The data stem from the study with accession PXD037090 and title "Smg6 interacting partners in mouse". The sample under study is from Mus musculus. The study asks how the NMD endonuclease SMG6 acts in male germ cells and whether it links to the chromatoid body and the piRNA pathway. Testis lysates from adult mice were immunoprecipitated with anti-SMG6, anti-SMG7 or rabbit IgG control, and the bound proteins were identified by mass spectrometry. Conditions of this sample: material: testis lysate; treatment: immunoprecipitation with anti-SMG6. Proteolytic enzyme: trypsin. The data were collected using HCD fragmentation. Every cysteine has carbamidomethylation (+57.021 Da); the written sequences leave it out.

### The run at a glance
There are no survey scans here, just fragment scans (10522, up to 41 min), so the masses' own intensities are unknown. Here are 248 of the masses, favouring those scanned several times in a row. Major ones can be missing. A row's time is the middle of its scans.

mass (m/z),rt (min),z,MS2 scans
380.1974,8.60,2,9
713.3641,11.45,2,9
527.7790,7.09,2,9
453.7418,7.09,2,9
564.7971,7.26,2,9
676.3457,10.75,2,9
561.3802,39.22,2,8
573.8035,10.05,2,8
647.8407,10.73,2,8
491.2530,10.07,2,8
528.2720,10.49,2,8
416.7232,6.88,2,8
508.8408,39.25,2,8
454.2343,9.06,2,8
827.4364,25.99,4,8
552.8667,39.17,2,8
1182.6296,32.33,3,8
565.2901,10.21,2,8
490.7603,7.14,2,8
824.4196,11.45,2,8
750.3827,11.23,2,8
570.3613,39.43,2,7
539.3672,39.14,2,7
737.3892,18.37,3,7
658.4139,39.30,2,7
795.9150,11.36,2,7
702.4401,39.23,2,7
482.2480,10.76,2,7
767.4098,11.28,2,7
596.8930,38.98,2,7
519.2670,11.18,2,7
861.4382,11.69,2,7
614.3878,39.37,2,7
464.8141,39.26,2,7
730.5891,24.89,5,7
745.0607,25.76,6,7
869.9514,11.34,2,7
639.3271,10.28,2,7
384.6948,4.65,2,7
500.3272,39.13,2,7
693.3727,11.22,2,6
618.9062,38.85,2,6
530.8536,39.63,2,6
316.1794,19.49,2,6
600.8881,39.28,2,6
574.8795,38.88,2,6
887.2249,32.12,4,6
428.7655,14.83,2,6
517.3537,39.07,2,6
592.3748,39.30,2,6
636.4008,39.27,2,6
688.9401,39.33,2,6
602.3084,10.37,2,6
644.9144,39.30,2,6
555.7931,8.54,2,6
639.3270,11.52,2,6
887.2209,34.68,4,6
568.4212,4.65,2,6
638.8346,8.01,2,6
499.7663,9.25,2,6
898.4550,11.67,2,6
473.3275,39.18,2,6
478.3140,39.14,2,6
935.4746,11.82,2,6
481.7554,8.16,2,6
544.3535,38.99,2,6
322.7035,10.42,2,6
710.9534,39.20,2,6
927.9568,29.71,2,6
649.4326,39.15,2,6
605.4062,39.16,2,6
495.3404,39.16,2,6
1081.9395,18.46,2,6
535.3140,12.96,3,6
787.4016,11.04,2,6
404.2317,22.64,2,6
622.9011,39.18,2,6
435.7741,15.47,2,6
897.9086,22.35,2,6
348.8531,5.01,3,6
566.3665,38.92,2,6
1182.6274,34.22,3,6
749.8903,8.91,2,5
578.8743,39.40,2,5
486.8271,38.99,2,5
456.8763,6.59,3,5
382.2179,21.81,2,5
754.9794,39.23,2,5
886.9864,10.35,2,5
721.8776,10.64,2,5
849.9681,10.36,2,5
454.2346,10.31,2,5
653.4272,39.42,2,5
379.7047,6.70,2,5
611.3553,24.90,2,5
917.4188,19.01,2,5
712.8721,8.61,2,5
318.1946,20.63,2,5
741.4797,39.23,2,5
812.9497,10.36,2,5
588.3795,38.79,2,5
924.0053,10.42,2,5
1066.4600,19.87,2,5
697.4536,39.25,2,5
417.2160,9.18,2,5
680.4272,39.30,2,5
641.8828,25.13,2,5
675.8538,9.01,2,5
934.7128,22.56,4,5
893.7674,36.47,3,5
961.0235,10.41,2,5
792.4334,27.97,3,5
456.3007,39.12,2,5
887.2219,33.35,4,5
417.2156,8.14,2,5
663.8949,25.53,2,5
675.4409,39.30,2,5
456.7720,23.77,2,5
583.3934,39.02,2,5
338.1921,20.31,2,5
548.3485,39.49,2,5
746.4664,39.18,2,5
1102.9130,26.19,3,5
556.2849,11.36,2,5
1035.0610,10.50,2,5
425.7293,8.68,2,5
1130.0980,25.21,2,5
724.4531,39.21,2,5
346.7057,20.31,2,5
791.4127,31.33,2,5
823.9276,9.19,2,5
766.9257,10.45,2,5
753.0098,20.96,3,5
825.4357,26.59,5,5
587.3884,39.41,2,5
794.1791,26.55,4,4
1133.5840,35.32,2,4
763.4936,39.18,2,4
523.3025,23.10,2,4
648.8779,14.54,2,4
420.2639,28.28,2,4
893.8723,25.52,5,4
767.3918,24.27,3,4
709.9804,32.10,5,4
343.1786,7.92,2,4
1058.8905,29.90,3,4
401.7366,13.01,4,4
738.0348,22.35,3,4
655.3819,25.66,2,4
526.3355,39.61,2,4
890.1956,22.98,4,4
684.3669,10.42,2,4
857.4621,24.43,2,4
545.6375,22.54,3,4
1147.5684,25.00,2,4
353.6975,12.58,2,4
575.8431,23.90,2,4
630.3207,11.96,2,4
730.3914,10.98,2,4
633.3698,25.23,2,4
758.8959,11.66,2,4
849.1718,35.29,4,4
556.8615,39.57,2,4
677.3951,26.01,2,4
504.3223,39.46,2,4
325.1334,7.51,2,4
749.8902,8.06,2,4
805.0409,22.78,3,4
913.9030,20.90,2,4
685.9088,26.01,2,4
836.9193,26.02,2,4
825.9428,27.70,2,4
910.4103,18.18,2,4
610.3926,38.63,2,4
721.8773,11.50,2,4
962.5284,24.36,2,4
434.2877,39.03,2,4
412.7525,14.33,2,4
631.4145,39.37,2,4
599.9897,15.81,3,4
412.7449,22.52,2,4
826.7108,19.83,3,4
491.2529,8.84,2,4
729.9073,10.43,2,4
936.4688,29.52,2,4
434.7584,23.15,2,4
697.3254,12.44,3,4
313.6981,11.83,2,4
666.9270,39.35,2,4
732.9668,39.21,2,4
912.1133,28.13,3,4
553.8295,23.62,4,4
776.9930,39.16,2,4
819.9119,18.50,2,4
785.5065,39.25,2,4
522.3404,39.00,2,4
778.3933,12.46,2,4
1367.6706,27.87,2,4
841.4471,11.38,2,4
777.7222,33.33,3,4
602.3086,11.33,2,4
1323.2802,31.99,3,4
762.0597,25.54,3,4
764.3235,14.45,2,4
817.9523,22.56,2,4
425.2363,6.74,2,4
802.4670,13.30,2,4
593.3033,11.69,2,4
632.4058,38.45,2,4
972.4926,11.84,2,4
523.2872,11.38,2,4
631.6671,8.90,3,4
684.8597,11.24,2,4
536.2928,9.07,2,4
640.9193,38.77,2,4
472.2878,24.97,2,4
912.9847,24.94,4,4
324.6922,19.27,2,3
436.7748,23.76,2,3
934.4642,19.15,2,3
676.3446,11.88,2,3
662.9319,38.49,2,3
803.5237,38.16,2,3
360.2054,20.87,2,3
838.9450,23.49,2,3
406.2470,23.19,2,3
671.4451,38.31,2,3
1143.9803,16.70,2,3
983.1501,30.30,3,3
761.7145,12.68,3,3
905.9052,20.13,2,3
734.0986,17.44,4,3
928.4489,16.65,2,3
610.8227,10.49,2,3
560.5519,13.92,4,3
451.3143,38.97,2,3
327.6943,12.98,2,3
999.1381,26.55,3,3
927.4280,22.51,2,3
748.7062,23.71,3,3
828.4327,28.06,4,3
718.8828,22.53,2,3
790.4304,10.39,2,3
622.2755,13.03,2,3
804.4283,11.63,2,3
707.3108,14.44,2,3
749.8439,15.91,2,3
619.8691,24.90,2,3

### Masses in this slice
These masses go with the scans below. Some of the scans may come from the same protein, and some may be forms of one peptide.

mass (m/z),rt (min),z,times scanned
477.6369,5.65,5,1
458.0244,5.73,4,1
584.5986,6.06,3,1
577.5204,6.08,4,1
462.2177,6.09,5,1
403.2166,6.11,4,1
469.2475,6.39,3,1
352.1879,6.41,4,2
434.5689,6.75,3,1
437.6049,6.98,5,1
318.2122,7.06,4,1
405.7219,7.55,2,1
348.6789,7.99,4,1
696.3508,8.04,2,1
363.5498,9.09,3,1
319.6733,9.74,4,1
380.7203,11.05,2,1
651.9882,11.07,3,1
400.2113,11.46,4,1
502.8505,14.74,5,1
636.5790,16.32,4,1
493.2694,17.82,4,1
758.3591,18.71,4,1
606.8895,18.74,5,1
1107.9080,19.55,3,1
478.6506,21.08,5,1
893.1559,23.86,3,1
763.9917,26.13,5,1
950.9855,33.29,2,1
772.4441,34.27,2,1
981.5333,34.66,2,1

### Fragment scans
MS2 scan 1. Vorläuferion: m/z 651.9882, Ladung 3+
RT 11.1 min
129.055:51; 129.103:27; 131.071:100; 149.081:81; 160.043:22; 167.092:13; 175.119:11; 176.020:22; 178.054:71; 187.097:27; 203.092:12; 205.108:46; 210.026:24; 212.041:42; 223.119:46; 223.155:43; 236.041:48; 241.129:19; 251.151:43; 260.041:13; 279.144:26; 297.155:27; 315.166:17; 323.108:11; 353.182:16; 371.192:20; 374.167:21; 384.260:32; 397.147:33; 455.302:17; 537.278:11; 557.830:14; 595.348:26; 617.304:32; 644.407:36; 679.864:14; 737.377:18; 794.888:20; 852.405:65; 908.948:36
Ranking:
  HLDDDEDRKNPAYIPR (confidence 90%)
Peak assignments:
175.119,y1
223.155,a2
251.151,b2
557.830,y9++
679.864,y11++
737.377,y12++
794.888,y13++
852.405,y14++
908.948,y15++

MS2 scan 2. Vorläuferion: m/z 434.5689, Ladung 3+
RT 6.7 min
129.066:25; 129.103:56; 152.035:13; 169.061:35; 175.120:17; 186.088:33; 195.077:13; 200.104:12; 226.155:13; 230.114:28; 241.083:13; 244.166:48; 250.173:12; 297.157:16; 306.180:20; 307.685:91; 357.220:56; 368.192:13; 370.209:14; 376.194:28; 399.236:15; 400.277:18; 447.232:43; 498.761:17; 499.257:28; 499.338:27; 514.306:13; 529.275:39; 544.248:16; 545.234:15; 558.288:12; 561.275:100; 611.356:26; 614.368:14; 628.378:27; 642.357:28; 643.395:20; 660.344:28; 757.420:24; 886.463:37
Ranking:
  RKDEIVNASNR (confidence 99%)
Peak assignments:
175.120,y1
376.194,y3
447.232,y4
498.761,b9-NH3++
529.275,b4
544.248,y5-NH3
561.275,y5
642.357,b5
660.344,y6

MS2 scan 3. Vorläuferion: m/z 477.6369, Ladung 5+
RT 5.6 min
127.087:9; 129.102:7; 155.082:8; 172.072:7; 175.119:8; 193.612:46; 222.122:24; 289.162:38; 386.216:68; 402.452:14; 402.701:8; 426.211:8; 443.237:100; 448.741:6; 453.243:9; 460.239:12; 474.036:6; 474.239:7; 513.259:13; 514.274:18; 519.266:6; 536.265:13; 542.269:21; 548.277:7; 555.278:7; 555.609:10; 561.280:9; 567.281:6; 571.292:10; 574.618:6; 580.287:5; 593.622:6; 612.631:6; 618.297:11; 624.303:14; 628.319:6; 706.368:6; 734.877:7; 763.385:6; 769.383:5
Ranking:
  QNRRPGTGGKTGSGGGSSGGGGAGPGGR (confidence 90%)
Peak assignments:
127.087,internal-PG-CO
155.082,internal-PG
172.072,internal-GGG
175.119,y1
193.612,y4++
222.122,y5++
289.162,y3
386.216,y4
426.211,y5-NH3
443.237,y5
474.036,prec-H2O^5
474.239,prec-H2O^5 isotope
514.274,y6
519.266,b17+++
548.277,b18+++
567.281,b19+++
571.292,y7
624.303,b22+++
628.319,y8
706.368,b15++
734.877,b16++
769.383,b17-H2O++

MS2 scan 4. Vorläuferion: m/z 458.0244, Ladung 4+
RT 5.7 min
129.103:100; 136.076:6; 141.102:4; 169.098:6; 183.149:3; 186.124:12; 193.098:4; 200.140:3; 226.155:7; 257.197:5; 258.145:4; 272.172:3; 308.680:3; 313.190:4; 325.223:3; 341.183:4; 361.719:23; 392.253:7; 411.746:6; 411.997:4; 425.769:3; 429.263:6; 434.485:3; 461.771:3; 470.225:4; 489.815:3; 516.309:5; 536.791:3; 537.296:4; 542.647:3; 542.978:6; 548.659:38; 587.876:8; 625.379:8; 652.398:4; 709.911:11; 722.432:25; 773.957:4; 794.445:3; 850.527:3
Ranking:
  GKPKDEPVKKPPQKPR (confidence 99%)
Peak assignments:
169.098,b2-NH3
186.124,b2
226.155,internal-KP
257.197,internal-KK
272.172,y2
313.190,y5++
325.223,internal-PVK
341.183,internal-PKD
361.719,y6++
392.253,y10+++
411.746,y14++++
411.997,y14++++ isotope
425.769,y7++
470.225,internal-PKDE
489.815,y8++
516.309,y13+++
548.659,y14+++
587.876,y10++
625.379,y5
652.398,y11++
709.911,y12++
722.432,y6
773.957,y13++
850.527,y7

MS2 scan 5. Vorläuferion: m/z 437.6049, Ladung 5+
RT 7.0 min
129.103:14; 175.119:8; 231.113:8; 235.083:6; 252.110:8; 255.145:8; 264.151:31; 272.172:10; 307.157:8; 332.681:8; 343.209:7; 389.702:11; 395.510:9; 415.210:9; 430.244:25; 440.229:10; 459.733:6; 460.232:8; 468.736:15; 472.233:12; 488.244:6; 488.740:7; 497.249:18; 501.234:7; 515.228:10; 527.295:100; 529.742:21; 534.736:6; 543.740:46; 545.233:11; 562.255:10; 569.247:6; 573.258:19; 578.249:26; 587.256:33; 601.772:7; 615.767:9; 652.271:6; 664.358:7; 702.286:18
Ranking:
  EFRGDDGRGGGSGGTNHPSAPR (confidence 90%)
Peak assignments:
175.119,y1
252.110,internal-NH
255.145,y2-NH3
264.151,y5++
272.172,y2
332.681,y6++
343.209,y3
389.702,y7++
415.210,b3-H2O
430.244,y4
440.229,y8++
459.733,y9-H2O++
468.736,y9++
472.233,b4-H2O
488.244,y10-H2O++
488.740,y10-NH3++
497.249,y10++
515.228,b10-H2O++
527.295,y5
543.740,b11-H2O++
587.256,b5-H2O
615.767,b13-H2O++
664.358,y6
702.286,b6-H2O

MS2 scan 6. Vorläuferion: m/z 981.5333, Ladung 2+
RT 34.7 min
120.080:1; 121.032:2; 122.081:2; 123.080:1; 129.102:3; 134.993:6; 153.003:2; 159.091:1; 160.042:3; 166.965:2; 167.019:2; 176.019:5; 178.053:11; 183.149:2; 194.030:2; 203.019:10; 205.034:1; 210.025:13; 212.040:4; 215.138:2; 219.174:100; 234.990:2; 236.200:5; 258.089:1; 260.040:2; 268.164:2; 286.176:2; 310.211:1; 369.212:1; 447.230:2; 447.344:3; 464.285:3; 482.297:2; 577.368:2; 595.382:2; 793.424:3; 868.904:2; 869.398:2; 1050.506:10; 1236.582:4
Ranking:
  LATLTLLWPCPMTFVAK (confidence 90%)
Peak assignments:
120.080,imm(F)
129.102,y1-H2O
159.091,imm(W)
268.164,b3-H2O
286.176,b3
464.285,y4
482.297,b5-H2O
595.382,b6-H2O
793.424,y7
1050.506,y9
1236.582,y10

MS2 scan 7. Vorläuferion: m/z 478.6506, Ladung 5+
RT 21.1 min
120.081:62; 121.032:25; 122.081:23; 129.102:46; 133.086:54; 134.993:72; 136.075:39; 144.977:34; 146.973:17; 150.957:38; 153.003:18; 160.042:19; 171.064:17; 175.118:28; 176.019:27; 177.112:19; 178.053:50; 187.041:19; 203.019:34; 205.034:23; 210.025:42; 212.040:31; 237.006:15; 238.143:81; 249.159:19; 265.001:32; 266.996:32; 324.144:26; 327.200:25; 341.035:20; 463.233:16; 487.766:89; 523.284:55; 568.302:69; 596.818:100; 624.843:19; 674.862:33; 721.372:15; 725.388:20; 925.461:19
Ranking:
  HWM[Oxidation]LDKLTGVFAPRPSAGPHR (confidence 90%)
Peak assignments:
120.081,imm(F)
175.118,y1
324.144,b2
487.766,y9++
523.284,y10++
596.818,y11++
674.862,y13++
721.372,y7
725.388,y14++

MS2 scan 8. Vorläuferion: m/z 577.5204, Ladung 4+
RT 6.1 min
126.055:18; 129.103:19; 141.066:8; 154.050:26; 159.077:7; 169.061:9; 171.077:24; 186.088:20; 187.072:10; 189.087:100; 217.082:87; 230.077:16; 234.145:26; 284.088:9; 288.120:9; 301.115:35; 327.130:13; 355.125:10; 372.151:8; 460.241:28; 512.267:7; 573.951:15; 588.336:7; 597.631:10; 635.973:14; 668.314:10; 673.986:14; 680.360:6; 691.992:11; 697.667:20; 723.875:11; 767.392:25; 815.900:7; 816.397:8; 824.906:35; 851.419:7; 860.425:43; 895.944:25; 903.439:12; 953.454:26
Ranking:
  SEANDAADSSAKEKGEEKPESK (confidence 99%)
Peak assignments:
129.103,y1-H2O
141.066,internal-SA-H2O
159.077,internal-SA
186.088,internal-AN
187.072,internal-DA
189.087,a2
217.082,b2
230.077,internal-ND
234.145,y2
288.120,b3
301.115,internal-AND
372.151,internal-ANDA
460.241,y4
573.951,y16+++
588.336,y5
597.631,y17+++
635.973,y18+++
673.986,y19+++
680.360,y12++
697.667,y20+++
723.875,y13++
767.392,y14++
815.900,y15-H2O++
816.397,y15-NH3++
824.906,y15++
851.419,y16-H2O++
860.425,y16++
895.944,y17++
903.439,y8
953.454,y18++

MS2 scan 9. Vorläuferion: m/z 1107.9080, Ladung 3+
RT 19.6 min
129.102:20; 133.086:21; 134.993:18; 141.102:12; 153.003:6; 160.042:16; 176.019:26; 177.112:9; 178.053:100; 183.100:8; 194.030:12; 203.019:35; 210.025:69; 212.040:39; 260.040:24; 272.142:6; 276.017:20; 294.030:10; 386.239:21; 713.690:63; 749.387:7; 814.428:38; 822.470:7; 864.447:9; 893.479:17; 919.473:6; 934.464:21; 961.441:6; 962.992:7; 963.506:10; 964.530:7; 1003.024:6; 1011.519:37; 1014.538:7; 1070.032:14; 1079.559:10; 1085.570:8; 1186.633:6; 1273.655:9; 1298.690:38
Ranking:
  TKVGDAVKAAEEVPPPSEGLASTATVPETTPAAK isolated at M+2 (confidence 60%)
Peak assignments:
129.102,y1-H2O
386.239,b4
749.387,y16-NH3++
814.428,y8
962.992,y20++
1011.519,y21++
1014.538,y10
1085.570,y11
1186.633,y12
1273.655,y13
1298.690,b13

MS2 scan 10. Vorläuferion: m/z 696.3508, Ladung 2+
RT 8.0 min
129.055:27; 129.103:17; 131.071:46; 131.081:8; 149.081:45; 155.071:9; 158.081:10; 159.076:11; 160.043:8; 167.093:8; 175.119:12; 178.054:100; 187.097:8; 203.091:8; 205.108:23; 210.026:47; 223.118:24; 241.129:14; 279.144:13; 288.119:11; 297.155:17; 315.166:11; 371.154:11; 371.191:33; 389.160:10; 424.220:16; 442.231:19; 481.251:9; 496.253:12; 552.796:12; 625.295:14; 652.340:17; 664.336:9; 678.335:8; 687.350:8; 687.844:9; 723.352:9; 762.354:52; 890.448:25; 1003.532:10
Ranking:
  SAETLKHEASYR (confidence 99%)
Peak assignments:
131.081,a2
159.076,b2
175.119,y1
288.119,b3
371.154,b4-H2O
496.253,y4
552.796,y9++
625.295,y5
687.350,prec-H2O++
687.844,prec-NH3++
762.354,y6
890.448,y7
1003.532,y8

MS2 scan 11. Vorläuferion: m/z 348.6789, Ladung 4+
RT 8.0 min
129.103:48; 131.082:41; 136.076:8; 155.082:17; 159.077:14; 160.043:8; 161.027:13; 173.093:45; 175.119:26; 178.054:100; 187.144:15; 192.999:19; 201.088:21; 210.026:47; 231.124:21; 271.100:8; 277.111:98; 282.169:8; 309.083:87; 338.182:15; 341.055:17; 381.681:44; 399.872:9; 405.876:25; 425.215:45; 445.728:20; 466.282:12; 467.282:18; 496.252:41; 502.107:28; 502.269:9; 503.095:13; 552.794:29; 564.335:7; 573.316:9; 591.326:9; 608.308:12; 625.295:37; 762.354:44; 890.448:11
The same neutral mass as scan 10, in a different charge state and at about the same time. Recurring here: that scan's b2, y1, y4, y5, y6, y7 and y9++.
Ranking:
  SAETLKHEASYR (confidence 99%)
Peak assignments:
131.082,a2
136.076,imm(Y)
159.077,b2
175.119,y1
338.182,y2
381.681,y6++
425.215,y3
445.728,y7++
496.252,y4
502.269,y8++
552.794,y9++
608.308,y10-H2O++
625.295,y5
762.354,y6
890.448,y7

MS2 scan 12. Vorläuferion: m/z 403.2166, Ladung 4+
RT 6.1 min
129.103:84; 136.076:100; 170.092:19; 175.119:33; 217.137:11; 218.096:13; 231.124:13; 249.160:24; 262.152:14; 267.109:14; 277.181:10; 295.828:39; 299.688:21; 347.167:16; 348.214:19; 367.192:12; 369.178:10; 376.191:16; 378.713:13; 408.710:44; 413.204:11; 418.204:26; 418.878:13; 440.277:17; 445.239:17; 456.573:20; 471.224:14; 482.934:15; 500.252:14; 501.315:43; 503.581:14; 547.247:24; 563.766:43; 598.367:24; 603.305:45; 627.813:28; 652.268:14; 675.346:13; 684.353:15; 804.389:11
Ranking:
  YIKHEQEELHRK (confidence 90%)
Peak assignments:
129.103,y1-H2O
136.076,imm(Y)
249.160,a2
277.181,y4++
440.277,y3
445.239,y10+++
482.934,y11+++
603.305,y9++

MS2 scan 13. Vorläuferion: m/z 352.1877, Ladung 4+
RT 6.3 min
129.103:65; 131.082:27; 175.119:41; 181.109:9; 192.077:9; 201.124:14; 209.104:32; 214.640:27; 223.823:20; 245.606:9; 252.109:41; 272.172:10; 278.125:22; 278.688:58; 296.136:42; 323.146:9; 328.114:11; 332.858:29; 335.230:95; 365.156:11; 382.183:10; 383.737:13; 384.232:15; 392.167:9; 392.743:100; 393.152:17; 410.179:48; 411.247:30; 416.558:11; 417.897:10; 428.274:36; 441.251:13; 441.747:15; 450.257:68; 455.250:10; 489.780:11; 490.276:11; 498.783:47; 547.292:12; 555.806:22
Ranking:
  SAHNPDDIKPRR (confidence 99%)
Peak assignments:
131.082,a2
175.119,y1
181.109,internal-AH-CO
209.104,internal-AH
214.640,y3++
223.823,y5+++
245.606,b5-NH3++
252.109,internal-HN
278.125,b3-H2O
278.688,y4++
296.136,b3
323.146,internal-AHN
328.114,internal-PDD
332.858,y8+++
335.230,y5++
382.183,a4
383.737,y6-H2O++
384.232,y6-NH3++
392.167,b4-H2O
392.743,y6++
393.152,b4-NH3
410.179,b4
411.247,y3-NH3
416.558,y10+++
428.274,y3
441.251,y7-H2O++
441.747,y7-NH3++
450.257,y7++
489.780,y8-H2O++
498.783,y8++
547.292,y9-NH3++
555.806,y9++

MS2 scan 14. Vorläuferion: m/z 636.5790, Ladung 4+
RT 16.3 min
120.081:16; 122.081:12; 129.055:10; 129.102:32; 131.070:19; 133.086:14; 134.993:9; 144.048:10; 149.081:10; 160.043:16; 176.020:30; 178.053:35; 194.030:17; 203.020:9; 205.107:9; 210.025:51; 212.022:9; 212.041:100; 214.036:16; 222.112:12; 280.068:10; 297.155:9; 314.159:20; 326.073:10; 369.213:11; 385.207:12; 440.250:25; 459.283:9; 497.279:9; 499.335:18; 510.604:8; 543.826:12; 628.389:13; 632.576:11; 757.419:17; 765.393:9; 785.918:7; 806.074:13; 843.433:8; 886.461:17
Ranking:
  KGLFFEHDLRGQTQEEEVRPK (confidence 90%)
Peak assignments:
120.081,imm(F)
129.102,y1-H2O
499.335,y4
510.604,b13+++
757.419,y6
765.393,b13++
886.461,y7

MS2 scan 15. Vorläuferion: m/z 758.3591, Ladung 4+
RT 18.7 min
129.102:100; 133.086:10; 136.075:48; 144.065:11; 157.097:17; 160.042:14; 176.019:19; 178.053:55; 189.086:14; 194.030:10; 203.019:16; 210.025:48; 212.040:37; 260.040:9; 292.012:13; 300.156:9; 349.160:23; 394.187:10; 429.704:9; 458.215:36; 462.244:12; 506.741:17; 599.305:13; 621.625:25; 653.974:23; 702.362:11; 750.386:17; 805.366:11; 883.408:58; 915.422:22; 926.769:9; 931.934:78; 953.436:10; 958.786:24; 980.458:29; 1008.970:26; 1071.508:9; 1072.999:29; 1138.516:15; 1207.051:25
Ranking:
  GVPNHIHMGAGPPPQFNRMEEMGVQSGR (confidence 90%)
Peak assignments:
129.102,a2
157.097,b2
349.160,internal-PNH
462.244,internal-PNHI
599.305,internal-PNHIH
621.625,y16+++
653.974,y17+++
883.408,y15++
931.934,y16++
958.786,y26+++
980.458,y17++
1008.970,y18++
1071.508,b11
1072.999,y20++
1138.516,y21++
1207.051,y22++

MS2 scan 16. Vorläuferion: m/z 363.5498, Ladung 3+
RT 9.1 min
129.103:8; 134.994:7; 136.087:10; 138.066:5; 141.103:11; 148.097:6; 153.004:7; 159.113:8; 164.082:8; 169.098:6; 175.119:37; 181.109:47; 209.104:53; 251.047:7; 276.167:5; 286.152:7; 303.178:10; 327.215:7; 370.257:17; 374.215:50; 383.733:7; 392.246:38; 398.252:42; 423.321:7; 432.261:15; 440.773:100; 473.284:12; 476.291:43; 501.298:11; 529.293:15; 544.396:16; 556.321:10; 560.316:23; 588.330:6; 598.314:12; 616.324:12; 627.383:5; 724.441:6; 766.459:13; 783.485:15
Ranking:
  HAPPLLRER (confidence 99%)
Peak assignments:
141.103,internal-AP-CO
169.098,internal-AP
175.119,y1
181.109,a2
209.104,b2
286.152,y2-H2O
383.733,y6-NH3++
392.246,y6++
432.261,y7-NH3++
440.773,y7++
476.291,y8++
556.321,y4-NH3
766.459,y6-NH3
783.485,y6

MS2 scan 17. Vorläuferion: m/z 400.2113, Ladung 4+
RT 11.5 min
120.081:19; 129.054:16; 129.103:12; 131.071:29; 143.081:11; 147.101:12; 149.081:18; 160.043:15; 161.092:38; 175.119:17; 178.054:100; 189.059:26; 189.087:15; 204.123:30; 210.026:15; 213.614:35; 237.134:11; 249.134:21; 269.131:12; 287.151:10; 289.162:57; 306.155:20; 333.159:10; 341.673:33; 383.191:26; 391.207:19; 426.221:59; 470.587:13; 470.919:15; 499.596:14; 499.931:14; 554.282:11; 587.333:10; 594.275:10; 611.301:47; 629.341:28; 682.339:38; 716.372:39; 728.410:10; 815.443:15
Ranking:
  TSFRPVEVAGQHGGR (confidence 99%)
Peak assignments:
120.081,imm(F)
161.092,a2
175.119,y1
189.087,b2
213.614,y4++
269.131,y5-NH3++
289.162,y3
306.155,y6++
333.159,y7-NH3++
341.673,y7++
391.207,y8++
426.221,y4
470.587,y13+++
470.919,y13+++ isotope
499.596,y14+++
499.931,y14+++ isotope
554.282,y5
594.275,y6-NH3
611.301,y6
682.339,y7

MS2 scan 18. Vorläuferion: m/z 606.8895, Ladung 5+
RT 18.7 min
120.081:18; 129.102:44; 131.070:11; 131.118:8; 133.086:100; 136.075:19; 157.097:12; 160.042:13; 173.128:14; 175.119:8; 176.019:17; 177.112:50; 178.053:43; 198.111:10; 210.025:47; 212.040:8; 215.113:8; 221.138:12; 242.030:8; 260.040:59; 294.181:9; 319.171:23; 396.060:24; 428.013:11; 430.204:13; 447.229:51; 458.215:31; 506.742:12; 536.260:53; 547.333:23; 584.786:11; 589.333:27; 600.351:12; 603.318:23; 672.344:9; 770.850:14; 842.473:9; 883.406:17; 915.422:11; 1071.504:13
The same neutral mass as scan 15, in a different charge state and at about the same time. Shared peaks include that scan's b2, b11 and y15++.
Ranking:
  GVPNHIHMGAGPPPQFNRMEEMGVQSGR (confidence 90%)
Peak assignments:
120.081,imm(F)
129.102,a2
157.097,b2
175.119,y1
215.113,y2-NH3
319.171,y3
430.204,y4-NH3
447.229,y4
536.260,b11++
584.786,b12++
603.318,y6
770.850,y13++
883.406,y15++
1071.504,b11

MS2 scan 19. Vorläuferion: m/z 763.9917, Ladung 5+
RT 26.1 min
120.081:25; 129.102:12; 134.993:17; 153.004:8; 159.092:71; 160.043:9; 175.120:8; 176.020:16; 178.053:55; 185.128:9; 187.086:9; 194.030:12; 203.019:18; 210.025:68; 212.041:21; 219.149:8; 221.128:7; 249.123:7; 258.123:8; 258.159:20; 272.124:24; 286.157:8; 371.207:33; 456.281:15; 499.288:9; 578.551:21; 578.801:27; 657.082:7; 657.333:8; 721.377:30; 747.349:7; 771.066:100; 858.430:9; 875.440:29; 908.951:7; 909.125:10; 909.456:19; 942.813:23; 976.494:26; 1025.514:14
Ranking:
  LAWVGDVFTTTPTDPRPLTSPLRQAADEEEKSMR isolated at M+1 (confidence 85%)
Peak assignments:
120.081,imm(F)
159.092,imm(W)
175.120,y1
185.128,b2
221.128,internal-FT-CO
249.123,internal-FT
258.123,internal-AW
258.159,internal-WV-CO
272.124,internal-VGD
286.157,internal-WV
371.207,b3
771.066,y20+++
875.440,y23+++
909.125,y24+++
909.456,y24+++ isotope
942.813,y25+++
976.494,y26+++
1025.514,y27+++

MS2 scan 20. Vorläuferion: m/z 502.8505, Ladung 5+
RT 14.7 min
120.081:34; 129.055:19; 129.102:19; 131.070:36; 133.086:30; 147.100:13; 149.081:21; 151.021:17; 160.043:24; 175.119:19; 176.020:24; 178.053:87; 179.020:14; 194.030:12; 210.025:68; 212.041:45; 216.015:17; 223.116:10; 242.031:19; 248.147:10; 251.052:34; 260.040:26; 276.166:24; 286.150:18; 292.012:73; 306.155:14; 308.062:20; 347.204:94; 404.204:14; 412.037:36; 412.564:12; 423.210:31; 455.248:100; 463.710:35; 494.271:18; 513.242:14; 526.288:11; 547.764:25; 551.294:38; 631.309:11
Ranking:
  ERHPGSFDVVHVKDANGNGFATR (confidence 90%)
Peak assignments:
120.081,imm(F)
175.119,y1
276.166,y2
286.150,b2
347.204,y3
423.210,b3
463.710,b8++
494.271,y4
513.242,b9++
551.294,y5
631.309,b11++

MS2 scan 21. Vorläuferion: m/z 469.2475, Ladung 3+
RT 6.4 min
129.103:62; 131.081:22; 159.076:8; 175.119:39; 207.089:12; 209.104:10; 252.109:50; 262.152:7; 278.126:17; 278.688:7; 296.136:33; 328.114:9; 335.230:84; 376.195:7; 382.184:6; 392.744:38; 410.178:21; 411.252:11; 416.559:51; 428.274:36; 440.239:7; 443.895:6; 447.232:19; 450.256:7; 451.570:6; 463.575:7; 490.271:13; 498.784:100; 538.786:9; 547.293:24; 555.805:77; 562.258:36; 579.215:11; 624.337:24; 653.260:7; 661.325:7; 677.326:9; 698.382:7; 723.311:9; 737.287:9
Same neutral mass as scan 13, at another charge and at about the same time. Recurring here: that scan's y3, y4++, y5++, y6++, y7++, y8++, y9++ and y10+++.
Ranking:
  SAHNPDDIKPRR (confidence 99%)
Peak assignments:
131.081,a2
159.076,b2
175.119,y1
209.104,internal-AH
252.109,internal-HN
278.126,b3-H2O
278.688,y4++
296.136,b3
328.114,internal-PDD
335.230,y5++
382.184,a4
392.744,y6++
410.178,b4
411.252,y3-NH3
416.559,y10+++
428.274,y3
440.239,y11+++
450.256,y7++
463.575,prec-NH3+++
490.271,y8-NH3++
498.784,y8++
547.293,y9-NH3++
555.805,y9++
624.337,y10++
737.287,b7

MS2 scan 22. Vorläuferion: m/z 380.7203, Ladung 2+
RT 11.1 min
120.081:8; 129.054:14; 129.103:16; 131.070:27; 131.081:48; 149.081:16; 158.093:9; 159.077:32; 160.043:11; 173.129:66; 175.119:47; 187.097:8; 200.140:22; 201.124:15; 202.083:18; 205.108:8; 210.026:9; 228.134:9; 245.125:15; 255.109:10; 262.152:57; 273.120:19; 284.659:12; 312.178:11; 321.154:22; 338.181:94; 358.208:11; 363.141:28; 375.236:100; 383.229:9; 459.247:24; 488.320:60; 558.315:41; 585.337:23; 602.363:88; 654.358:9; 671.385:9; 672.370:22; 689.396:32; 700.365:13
Ranking:
  ASNLLSR (confidence 99%)
Peak assignments:
131.081,a2
158.093,y1-NH3
159.077,b2
173.129,internal-LS-CO
175.119,y1
200.140,internal-NL-CO
201.124,internal-LS
202.083,internal-SN
228.134,internal-NL
245.125,a3
255.109,b3-H2O
262.152,y2
273.120,b3
358.208,y3-NH3
375.236,y3
488.320,y4
585.337,y5-NH3
602.363,y5
671.385,y6-H2O
672.370,y6-NH3
689.396,y6

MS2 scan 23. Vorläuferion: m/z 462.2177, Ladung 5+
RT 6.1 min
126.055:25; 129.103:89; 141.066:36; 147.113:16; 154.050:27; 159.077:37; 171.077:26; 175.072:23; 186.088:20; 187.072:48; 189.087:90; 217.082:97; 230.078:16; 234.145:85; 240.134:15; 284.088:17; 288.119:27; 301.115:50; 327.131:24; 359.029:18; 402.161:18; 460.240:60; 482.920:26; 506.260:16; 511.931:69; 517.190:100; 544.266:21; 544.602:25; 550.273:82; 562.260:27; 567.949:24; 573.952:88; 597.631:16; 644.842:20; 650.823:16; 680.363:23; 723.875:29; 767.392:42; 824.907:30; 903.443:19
Same neutral mass as scan 8, in a different charge state and at about the same time. The peaks in common include that scan's y4, y8, y12++, y13++, y14++, y15++, y16+++ and y17+++.
Ranking:
  SEANDAADSSAKEKGEEKPESK (confidence 99%)
Peak assignments:
129.103,y1-H2O
141.066,internal-SA-H2O
147.113,y1
159.077,internal-SA
175.072,internal-SS
186.088,internal-AN
187.072,internal-DA
189.087,a2
217.082,b2
230.078,internal-ND
234.145,y2
288.119,b3
301.115,internal-AND
402.161,b4
460.240,y4
482.920,y13+++
511.931,y14+++
517.190,b5
550.273,y15+++
573.952,y16+++
597.631,y17+++
644.842,y11++
680.363,y12++
723.875,y13++
767.392,y14++
824.907,y15++
903.443,y8

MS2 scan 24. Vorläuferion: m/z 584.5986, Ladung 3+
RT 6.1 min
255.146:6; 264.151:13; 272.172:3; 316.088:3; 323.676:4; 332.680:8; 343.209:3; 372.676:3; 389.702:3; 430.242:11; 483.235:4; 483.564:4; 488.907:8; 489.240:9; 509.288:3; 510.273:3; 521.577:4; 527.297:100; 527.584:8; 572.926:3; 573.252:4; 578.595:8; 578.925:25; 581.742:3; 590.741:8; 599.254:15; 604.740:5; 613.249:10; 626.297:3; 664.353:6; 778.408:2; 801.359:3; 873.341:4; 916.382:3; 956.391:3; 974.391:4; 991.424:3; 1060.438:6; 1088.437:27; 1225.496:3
Against scan 5, this peptide measures about 432.21 Da lighter. Recurring here: that scan's y2, y3, y4, y5, y5++, y6, y6++ and y7++.
Ranking:
  GDDGRGGGSGGTNHPSAPR (confidence 90%)
Peak assignments:
255.146,y2-NH3
264.151,y5++
272.172,y2
323.676,y6-H2O++
332.680,y6++
343.209,y3
389.702,y7++
430.242,y4
488.907,y16+++
489.240,y16+++ isotope
509.288,y5-H2O
527.297,y5
578.595,prec-H2O+++
578.925,prec-NH3+++
604.740,b14-NH3++
613.249,b14++
626.297,y14++
664.353,y6
873.341,b11
956.391,b12-H2O
974.391,b12
1060.438,a13
1088.437,b13
1225.496,b14

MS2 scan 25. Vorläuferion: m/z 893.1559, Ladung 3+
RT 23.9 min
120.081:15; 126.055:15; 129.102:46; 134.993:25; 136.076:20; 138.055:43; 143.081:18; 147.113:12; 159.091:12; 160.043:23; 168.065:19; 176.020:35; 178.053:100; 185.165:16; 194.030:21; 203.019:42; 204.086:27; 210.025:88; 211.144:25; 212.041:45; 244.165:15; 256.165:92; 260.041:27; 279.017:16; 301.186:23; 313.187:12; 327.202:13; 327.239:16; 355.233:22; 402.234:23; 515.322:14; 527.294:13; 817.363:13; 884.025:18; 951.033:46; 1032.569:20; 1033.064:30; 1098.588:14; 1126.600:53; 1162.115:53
Ranking:
  AALVAGMYPNLVHVDRENVILTGPK (confidence 90%)
Peak assignments:
129.102,y1-H2O
136.076,imm(Y)
143.081,b2
147.113,y1
244.165,y2
256.165,b3
301.186,y3
327.202,internal-NLV
327.239,a4
355.233,b4
402.234,y4
515.322,y5
951.033,y17++
1032.569,y18++
1033.064,y18++ isotope
1126.600,y20++
1162.115,y21++

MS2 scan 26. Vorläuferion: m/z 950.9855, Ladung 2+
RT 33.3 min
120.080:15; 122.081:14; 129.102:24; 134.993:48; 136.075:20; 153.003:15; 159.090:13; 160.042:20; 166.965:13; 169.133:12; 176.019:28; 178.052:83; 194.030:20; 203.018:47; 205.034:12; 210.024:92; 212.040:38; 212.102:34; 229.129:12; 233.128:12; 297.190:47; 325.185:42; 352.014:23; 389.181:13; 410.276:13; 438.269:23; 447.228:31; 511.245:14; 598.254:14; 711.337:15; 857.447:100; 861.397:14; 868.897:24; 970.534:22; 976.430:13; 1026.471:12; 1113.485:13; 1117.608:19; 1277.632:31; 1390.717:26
Ranking:
  GEPGGILCFLPGWQEIK (confidence 90%)
Peak assignments:
120.080,imm(F)
129.102,y1-H2O
159.090,imm(W)
212.102,internal-PGG
325.185,internal-PGGI
438.269,internal-PGGIL
511.245,b6
857.447,y7
970.534,y8
1117.608,y9
1277.632,y10
1390.717,y11

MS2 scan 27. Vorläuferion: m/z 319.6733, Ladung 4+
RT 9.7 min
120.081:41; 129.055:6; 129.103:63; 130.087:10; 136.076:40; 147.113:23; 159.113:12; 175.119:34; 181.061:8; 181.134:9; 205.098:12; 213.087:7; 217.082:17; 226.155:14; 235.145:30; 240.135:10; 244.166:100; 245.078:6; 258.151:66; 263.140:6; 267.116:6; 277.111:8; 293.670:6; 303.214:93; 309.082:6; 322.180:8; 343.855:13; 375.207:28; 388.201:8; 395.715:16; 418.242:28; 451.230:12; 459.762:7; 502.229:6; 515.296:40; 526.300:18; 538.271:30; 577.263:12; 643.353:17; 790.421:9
Ranking:
  LDEKFGAPDKR (confidence 99%)
Peak assignments:
120.081,imm(F)
175.119,y1
205.098,internal-FG
213.087,internal-PD
217.082,internal-DE-CO
245.078,internal-DE
258.151,y4++
293.670,y5++
303.214,y2
322.180,y6++
388.201,y10+++
395.715,y7++
418.242,y3
459.762,y8++
515.296,y4
643.353,y6
790.421,y7

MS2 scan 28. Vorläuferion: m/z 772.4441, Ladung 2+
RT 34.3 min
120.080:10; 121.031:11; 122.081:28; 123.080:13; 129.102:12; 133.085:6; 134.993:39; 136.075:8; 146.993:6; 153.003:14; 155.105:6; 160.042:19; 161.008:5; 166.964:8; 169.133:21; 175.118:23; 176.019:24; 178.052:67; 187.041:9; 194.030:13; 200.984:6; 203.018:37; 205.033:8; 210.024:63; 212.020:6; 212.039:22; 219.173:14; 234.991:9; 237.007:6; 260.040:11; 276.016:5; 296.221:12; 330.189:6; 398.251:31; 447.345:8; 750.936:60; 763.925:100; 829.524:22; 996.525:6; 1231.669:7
Ranking:
  [Carbamyl]-LRECLPLAIFLR (confidence 25%)
Peak assignments:
120.080,imm(F)
129.102,a1
175.118,y1
763.925,prec-NH3++
829.524,y7
996.525,b8
1231.669,y10

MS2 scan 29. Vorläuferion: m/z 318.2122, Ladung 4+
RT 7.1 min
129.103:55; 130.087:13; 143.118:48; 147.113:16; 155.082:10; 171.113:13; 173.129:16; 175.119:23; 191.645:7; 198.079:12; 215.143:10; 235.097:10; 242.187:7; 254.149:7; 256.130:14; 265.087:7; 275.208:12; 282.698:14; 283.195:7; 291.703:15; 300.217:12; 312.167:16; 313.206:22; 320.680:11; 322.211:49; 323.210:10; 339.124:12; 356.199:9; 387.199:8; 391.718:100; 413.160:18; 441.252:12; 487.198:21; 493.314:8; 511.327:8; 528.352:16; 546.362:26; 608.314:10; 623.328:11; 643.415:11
Ranking: unknown

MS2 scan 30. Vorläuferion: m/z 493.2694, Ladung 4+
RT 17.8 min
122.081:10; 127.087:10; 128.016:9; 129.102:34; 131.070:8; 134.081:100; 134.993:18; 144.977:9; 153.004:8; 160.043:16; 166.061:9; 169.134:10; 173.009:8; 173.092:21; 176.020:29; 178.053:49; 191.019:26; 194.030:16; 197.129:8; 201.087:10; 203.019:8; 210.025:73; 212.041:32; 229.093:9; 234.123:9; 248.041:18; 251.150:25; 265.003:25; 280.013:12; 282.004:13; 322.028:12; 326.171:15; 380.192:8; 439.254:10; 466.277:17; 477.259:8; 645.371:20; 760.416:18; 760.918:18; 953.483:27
Ranking:
  AELHPVELKPFQDYRK (confidence 90%)
Peak assignments:
129.102,y1-H2O
173.092,a2
201.087,b2
466.277,y3
760.416,y12++
760.918,y12++ isotope
953.483,y7

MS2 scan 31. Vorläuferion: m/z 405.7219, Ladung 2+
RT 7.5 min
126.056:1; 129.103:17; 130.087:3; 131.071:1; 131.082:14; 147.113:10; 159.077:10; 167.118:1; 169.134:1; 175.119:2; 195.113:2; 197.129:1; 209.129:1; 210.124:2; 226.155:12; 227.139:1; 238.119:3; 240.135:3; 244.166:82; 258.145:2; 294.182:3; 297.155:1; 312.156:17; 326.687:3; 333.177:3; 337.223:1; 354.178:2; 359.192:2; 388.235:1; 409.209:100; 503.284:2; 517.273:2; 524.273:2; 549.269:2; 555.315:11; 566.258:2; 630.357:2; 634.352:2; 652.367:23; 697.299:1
Ranking:
  GTPPVDPK (confidence 99%)
Peak assignments:
129.103,y1-H2O
130.087,y1-NH3
131.082,a2
147.113,y1
159.077,b2
167.118,internal-PP-CO
169.134,internal-PV-CO
195.113,internal-PP
197.129,internal-PV
226.155,y2-H2O
227.139,y2-NH3
238.119,b3-H2O
244.166,y2
294.182,internal-PPV
312.156,internal-PVD
326.687,y6++
359.192,y3
409.209,internal-PPVD
549.269,b6-H2O
555.315,y5
634.352,y6-H2O
652.367,y6

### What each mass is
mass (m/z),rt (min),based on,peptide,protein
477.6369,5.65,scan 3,QNRRPGTGGKTGSGGGSSGGGGAGPGGR,Prrc2a
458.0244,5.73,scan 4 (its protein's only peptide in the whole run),GKPKDEPVKKPPQKPR,Nemf (rests on one peptide)
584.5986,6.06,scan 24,GDDGRGGGSGGTNHPSAPR,Prrc2a
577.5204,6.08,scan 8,SEANDAADSSAKEKGEEKPESK,Casc3
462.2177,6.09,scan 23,SEANDAADSSAKEKGEEKPESK,Casc3
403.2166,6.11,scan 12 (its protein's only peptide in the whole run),YIKHEQEELHRK,Dicer1 (rests on one peptide)
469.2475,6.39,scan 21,SAHNPDDIKPRR,Casc3
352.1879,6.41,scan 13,SAHNPDDIKPRR,Casc3
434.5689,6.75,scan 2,RKDEIVNASNR,Meioc
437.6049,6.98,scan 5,EFRGDDGRGGGSGGTNHPSAPR,Prrc2a
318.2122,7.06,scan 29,unassigned,-
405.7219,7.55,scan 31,GTPPVDPK,Prrc2a
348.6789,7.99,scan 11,SAETLKHEASYR,Casc3
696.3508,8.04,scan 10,SAETLKHEASYR,Casc3
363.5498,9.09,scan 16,HAPPLLRER,Prrc2a
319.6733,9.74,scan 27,LDEKFGAPDKR,Prrc2a
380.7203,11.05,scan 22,ASNLLSR,Prrc2a
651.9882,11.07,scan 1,HLDDDEDRKNPAYIPR,Casc3
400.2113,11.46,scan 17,TSFRPVEVAGQHGGR,Casc3
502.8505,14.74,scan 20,ERHPGSFDVVHVKDANGNGFATR,Rps4l
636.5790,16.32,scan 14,KGLFFEHDLRGQTQEEEVRPK,Casc3
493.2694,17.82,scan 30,AELHPVELKPFQDYRK,Prrc2a
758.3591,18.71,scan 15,GVPNHIHMGAGPPPQFNRMEEMGVQSGR,Casc3
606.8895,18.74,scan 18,GVPNHIHMGAGPPPQFNRMEEMGVQSGR,Casc3
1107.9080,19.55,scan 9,TKVGDAVKAAEEVPPPSEGLASTATVPETTPAAK isolated at M+2 (uncertain),"Casc3, if the peptide is right"
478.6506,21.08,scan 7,HWM[Oxidation]LDKLTGVFAPRPSAGPHR,Rps4l
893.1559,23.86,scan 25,AALVAGMYPNLVHVDRENVILTGPK,Ythdc2
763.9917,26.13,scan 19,LAWVGDVFTTTPTDPRPLTSPLRQAADEEEKSMR isolated at M+1,Prrc2a
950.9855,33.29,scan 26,GEPGGILCFLPGWQEIK,Dhx30
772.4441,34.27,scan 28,[Carbamyl]-LRECLPLAIFLR (only a guess),"Rps4l, if the peptide is right"
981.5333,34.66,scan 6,LATLTLLWPCPMTFVAK,Dhx30

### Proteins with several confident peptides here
- Scans 1, 8, 10, 11, 13, 14, 15, 17, 18, 21 and 23: 7 peptides of Protein CASC3 (Casc3, Q8K3W3). These scans cover residues 115-136, 166-202, 243-254, 321-347 and 486-513 of its 698 residues. Scan 9 may belong here too.
- Scans 3, 5, 16, 19, 22, 24, 27, 30 and 31: 9 peptides of Protein PRRC2A (Prrc2a, Q7TSC1). These scans cover residues 158-164, 491-501, 772-822, 1057-1078, 1391-1418 and 2049-2064 of its 2158 residues.
- Scans 6 and 26: 2 peptides of ATP-dependent RNA helicase DHX30 (Dhx30, Q99PU8). These scans cover residues 300-316 and 689-705 of its 1217 residues.
- Scans 7 and 20: 2 peptides of 40S ribosomal protein S4 (Rps4l, Q3V1Z5). These scans cover residues 17-37 and 199-221 of its 262 residues. Scan 28 may belong here too.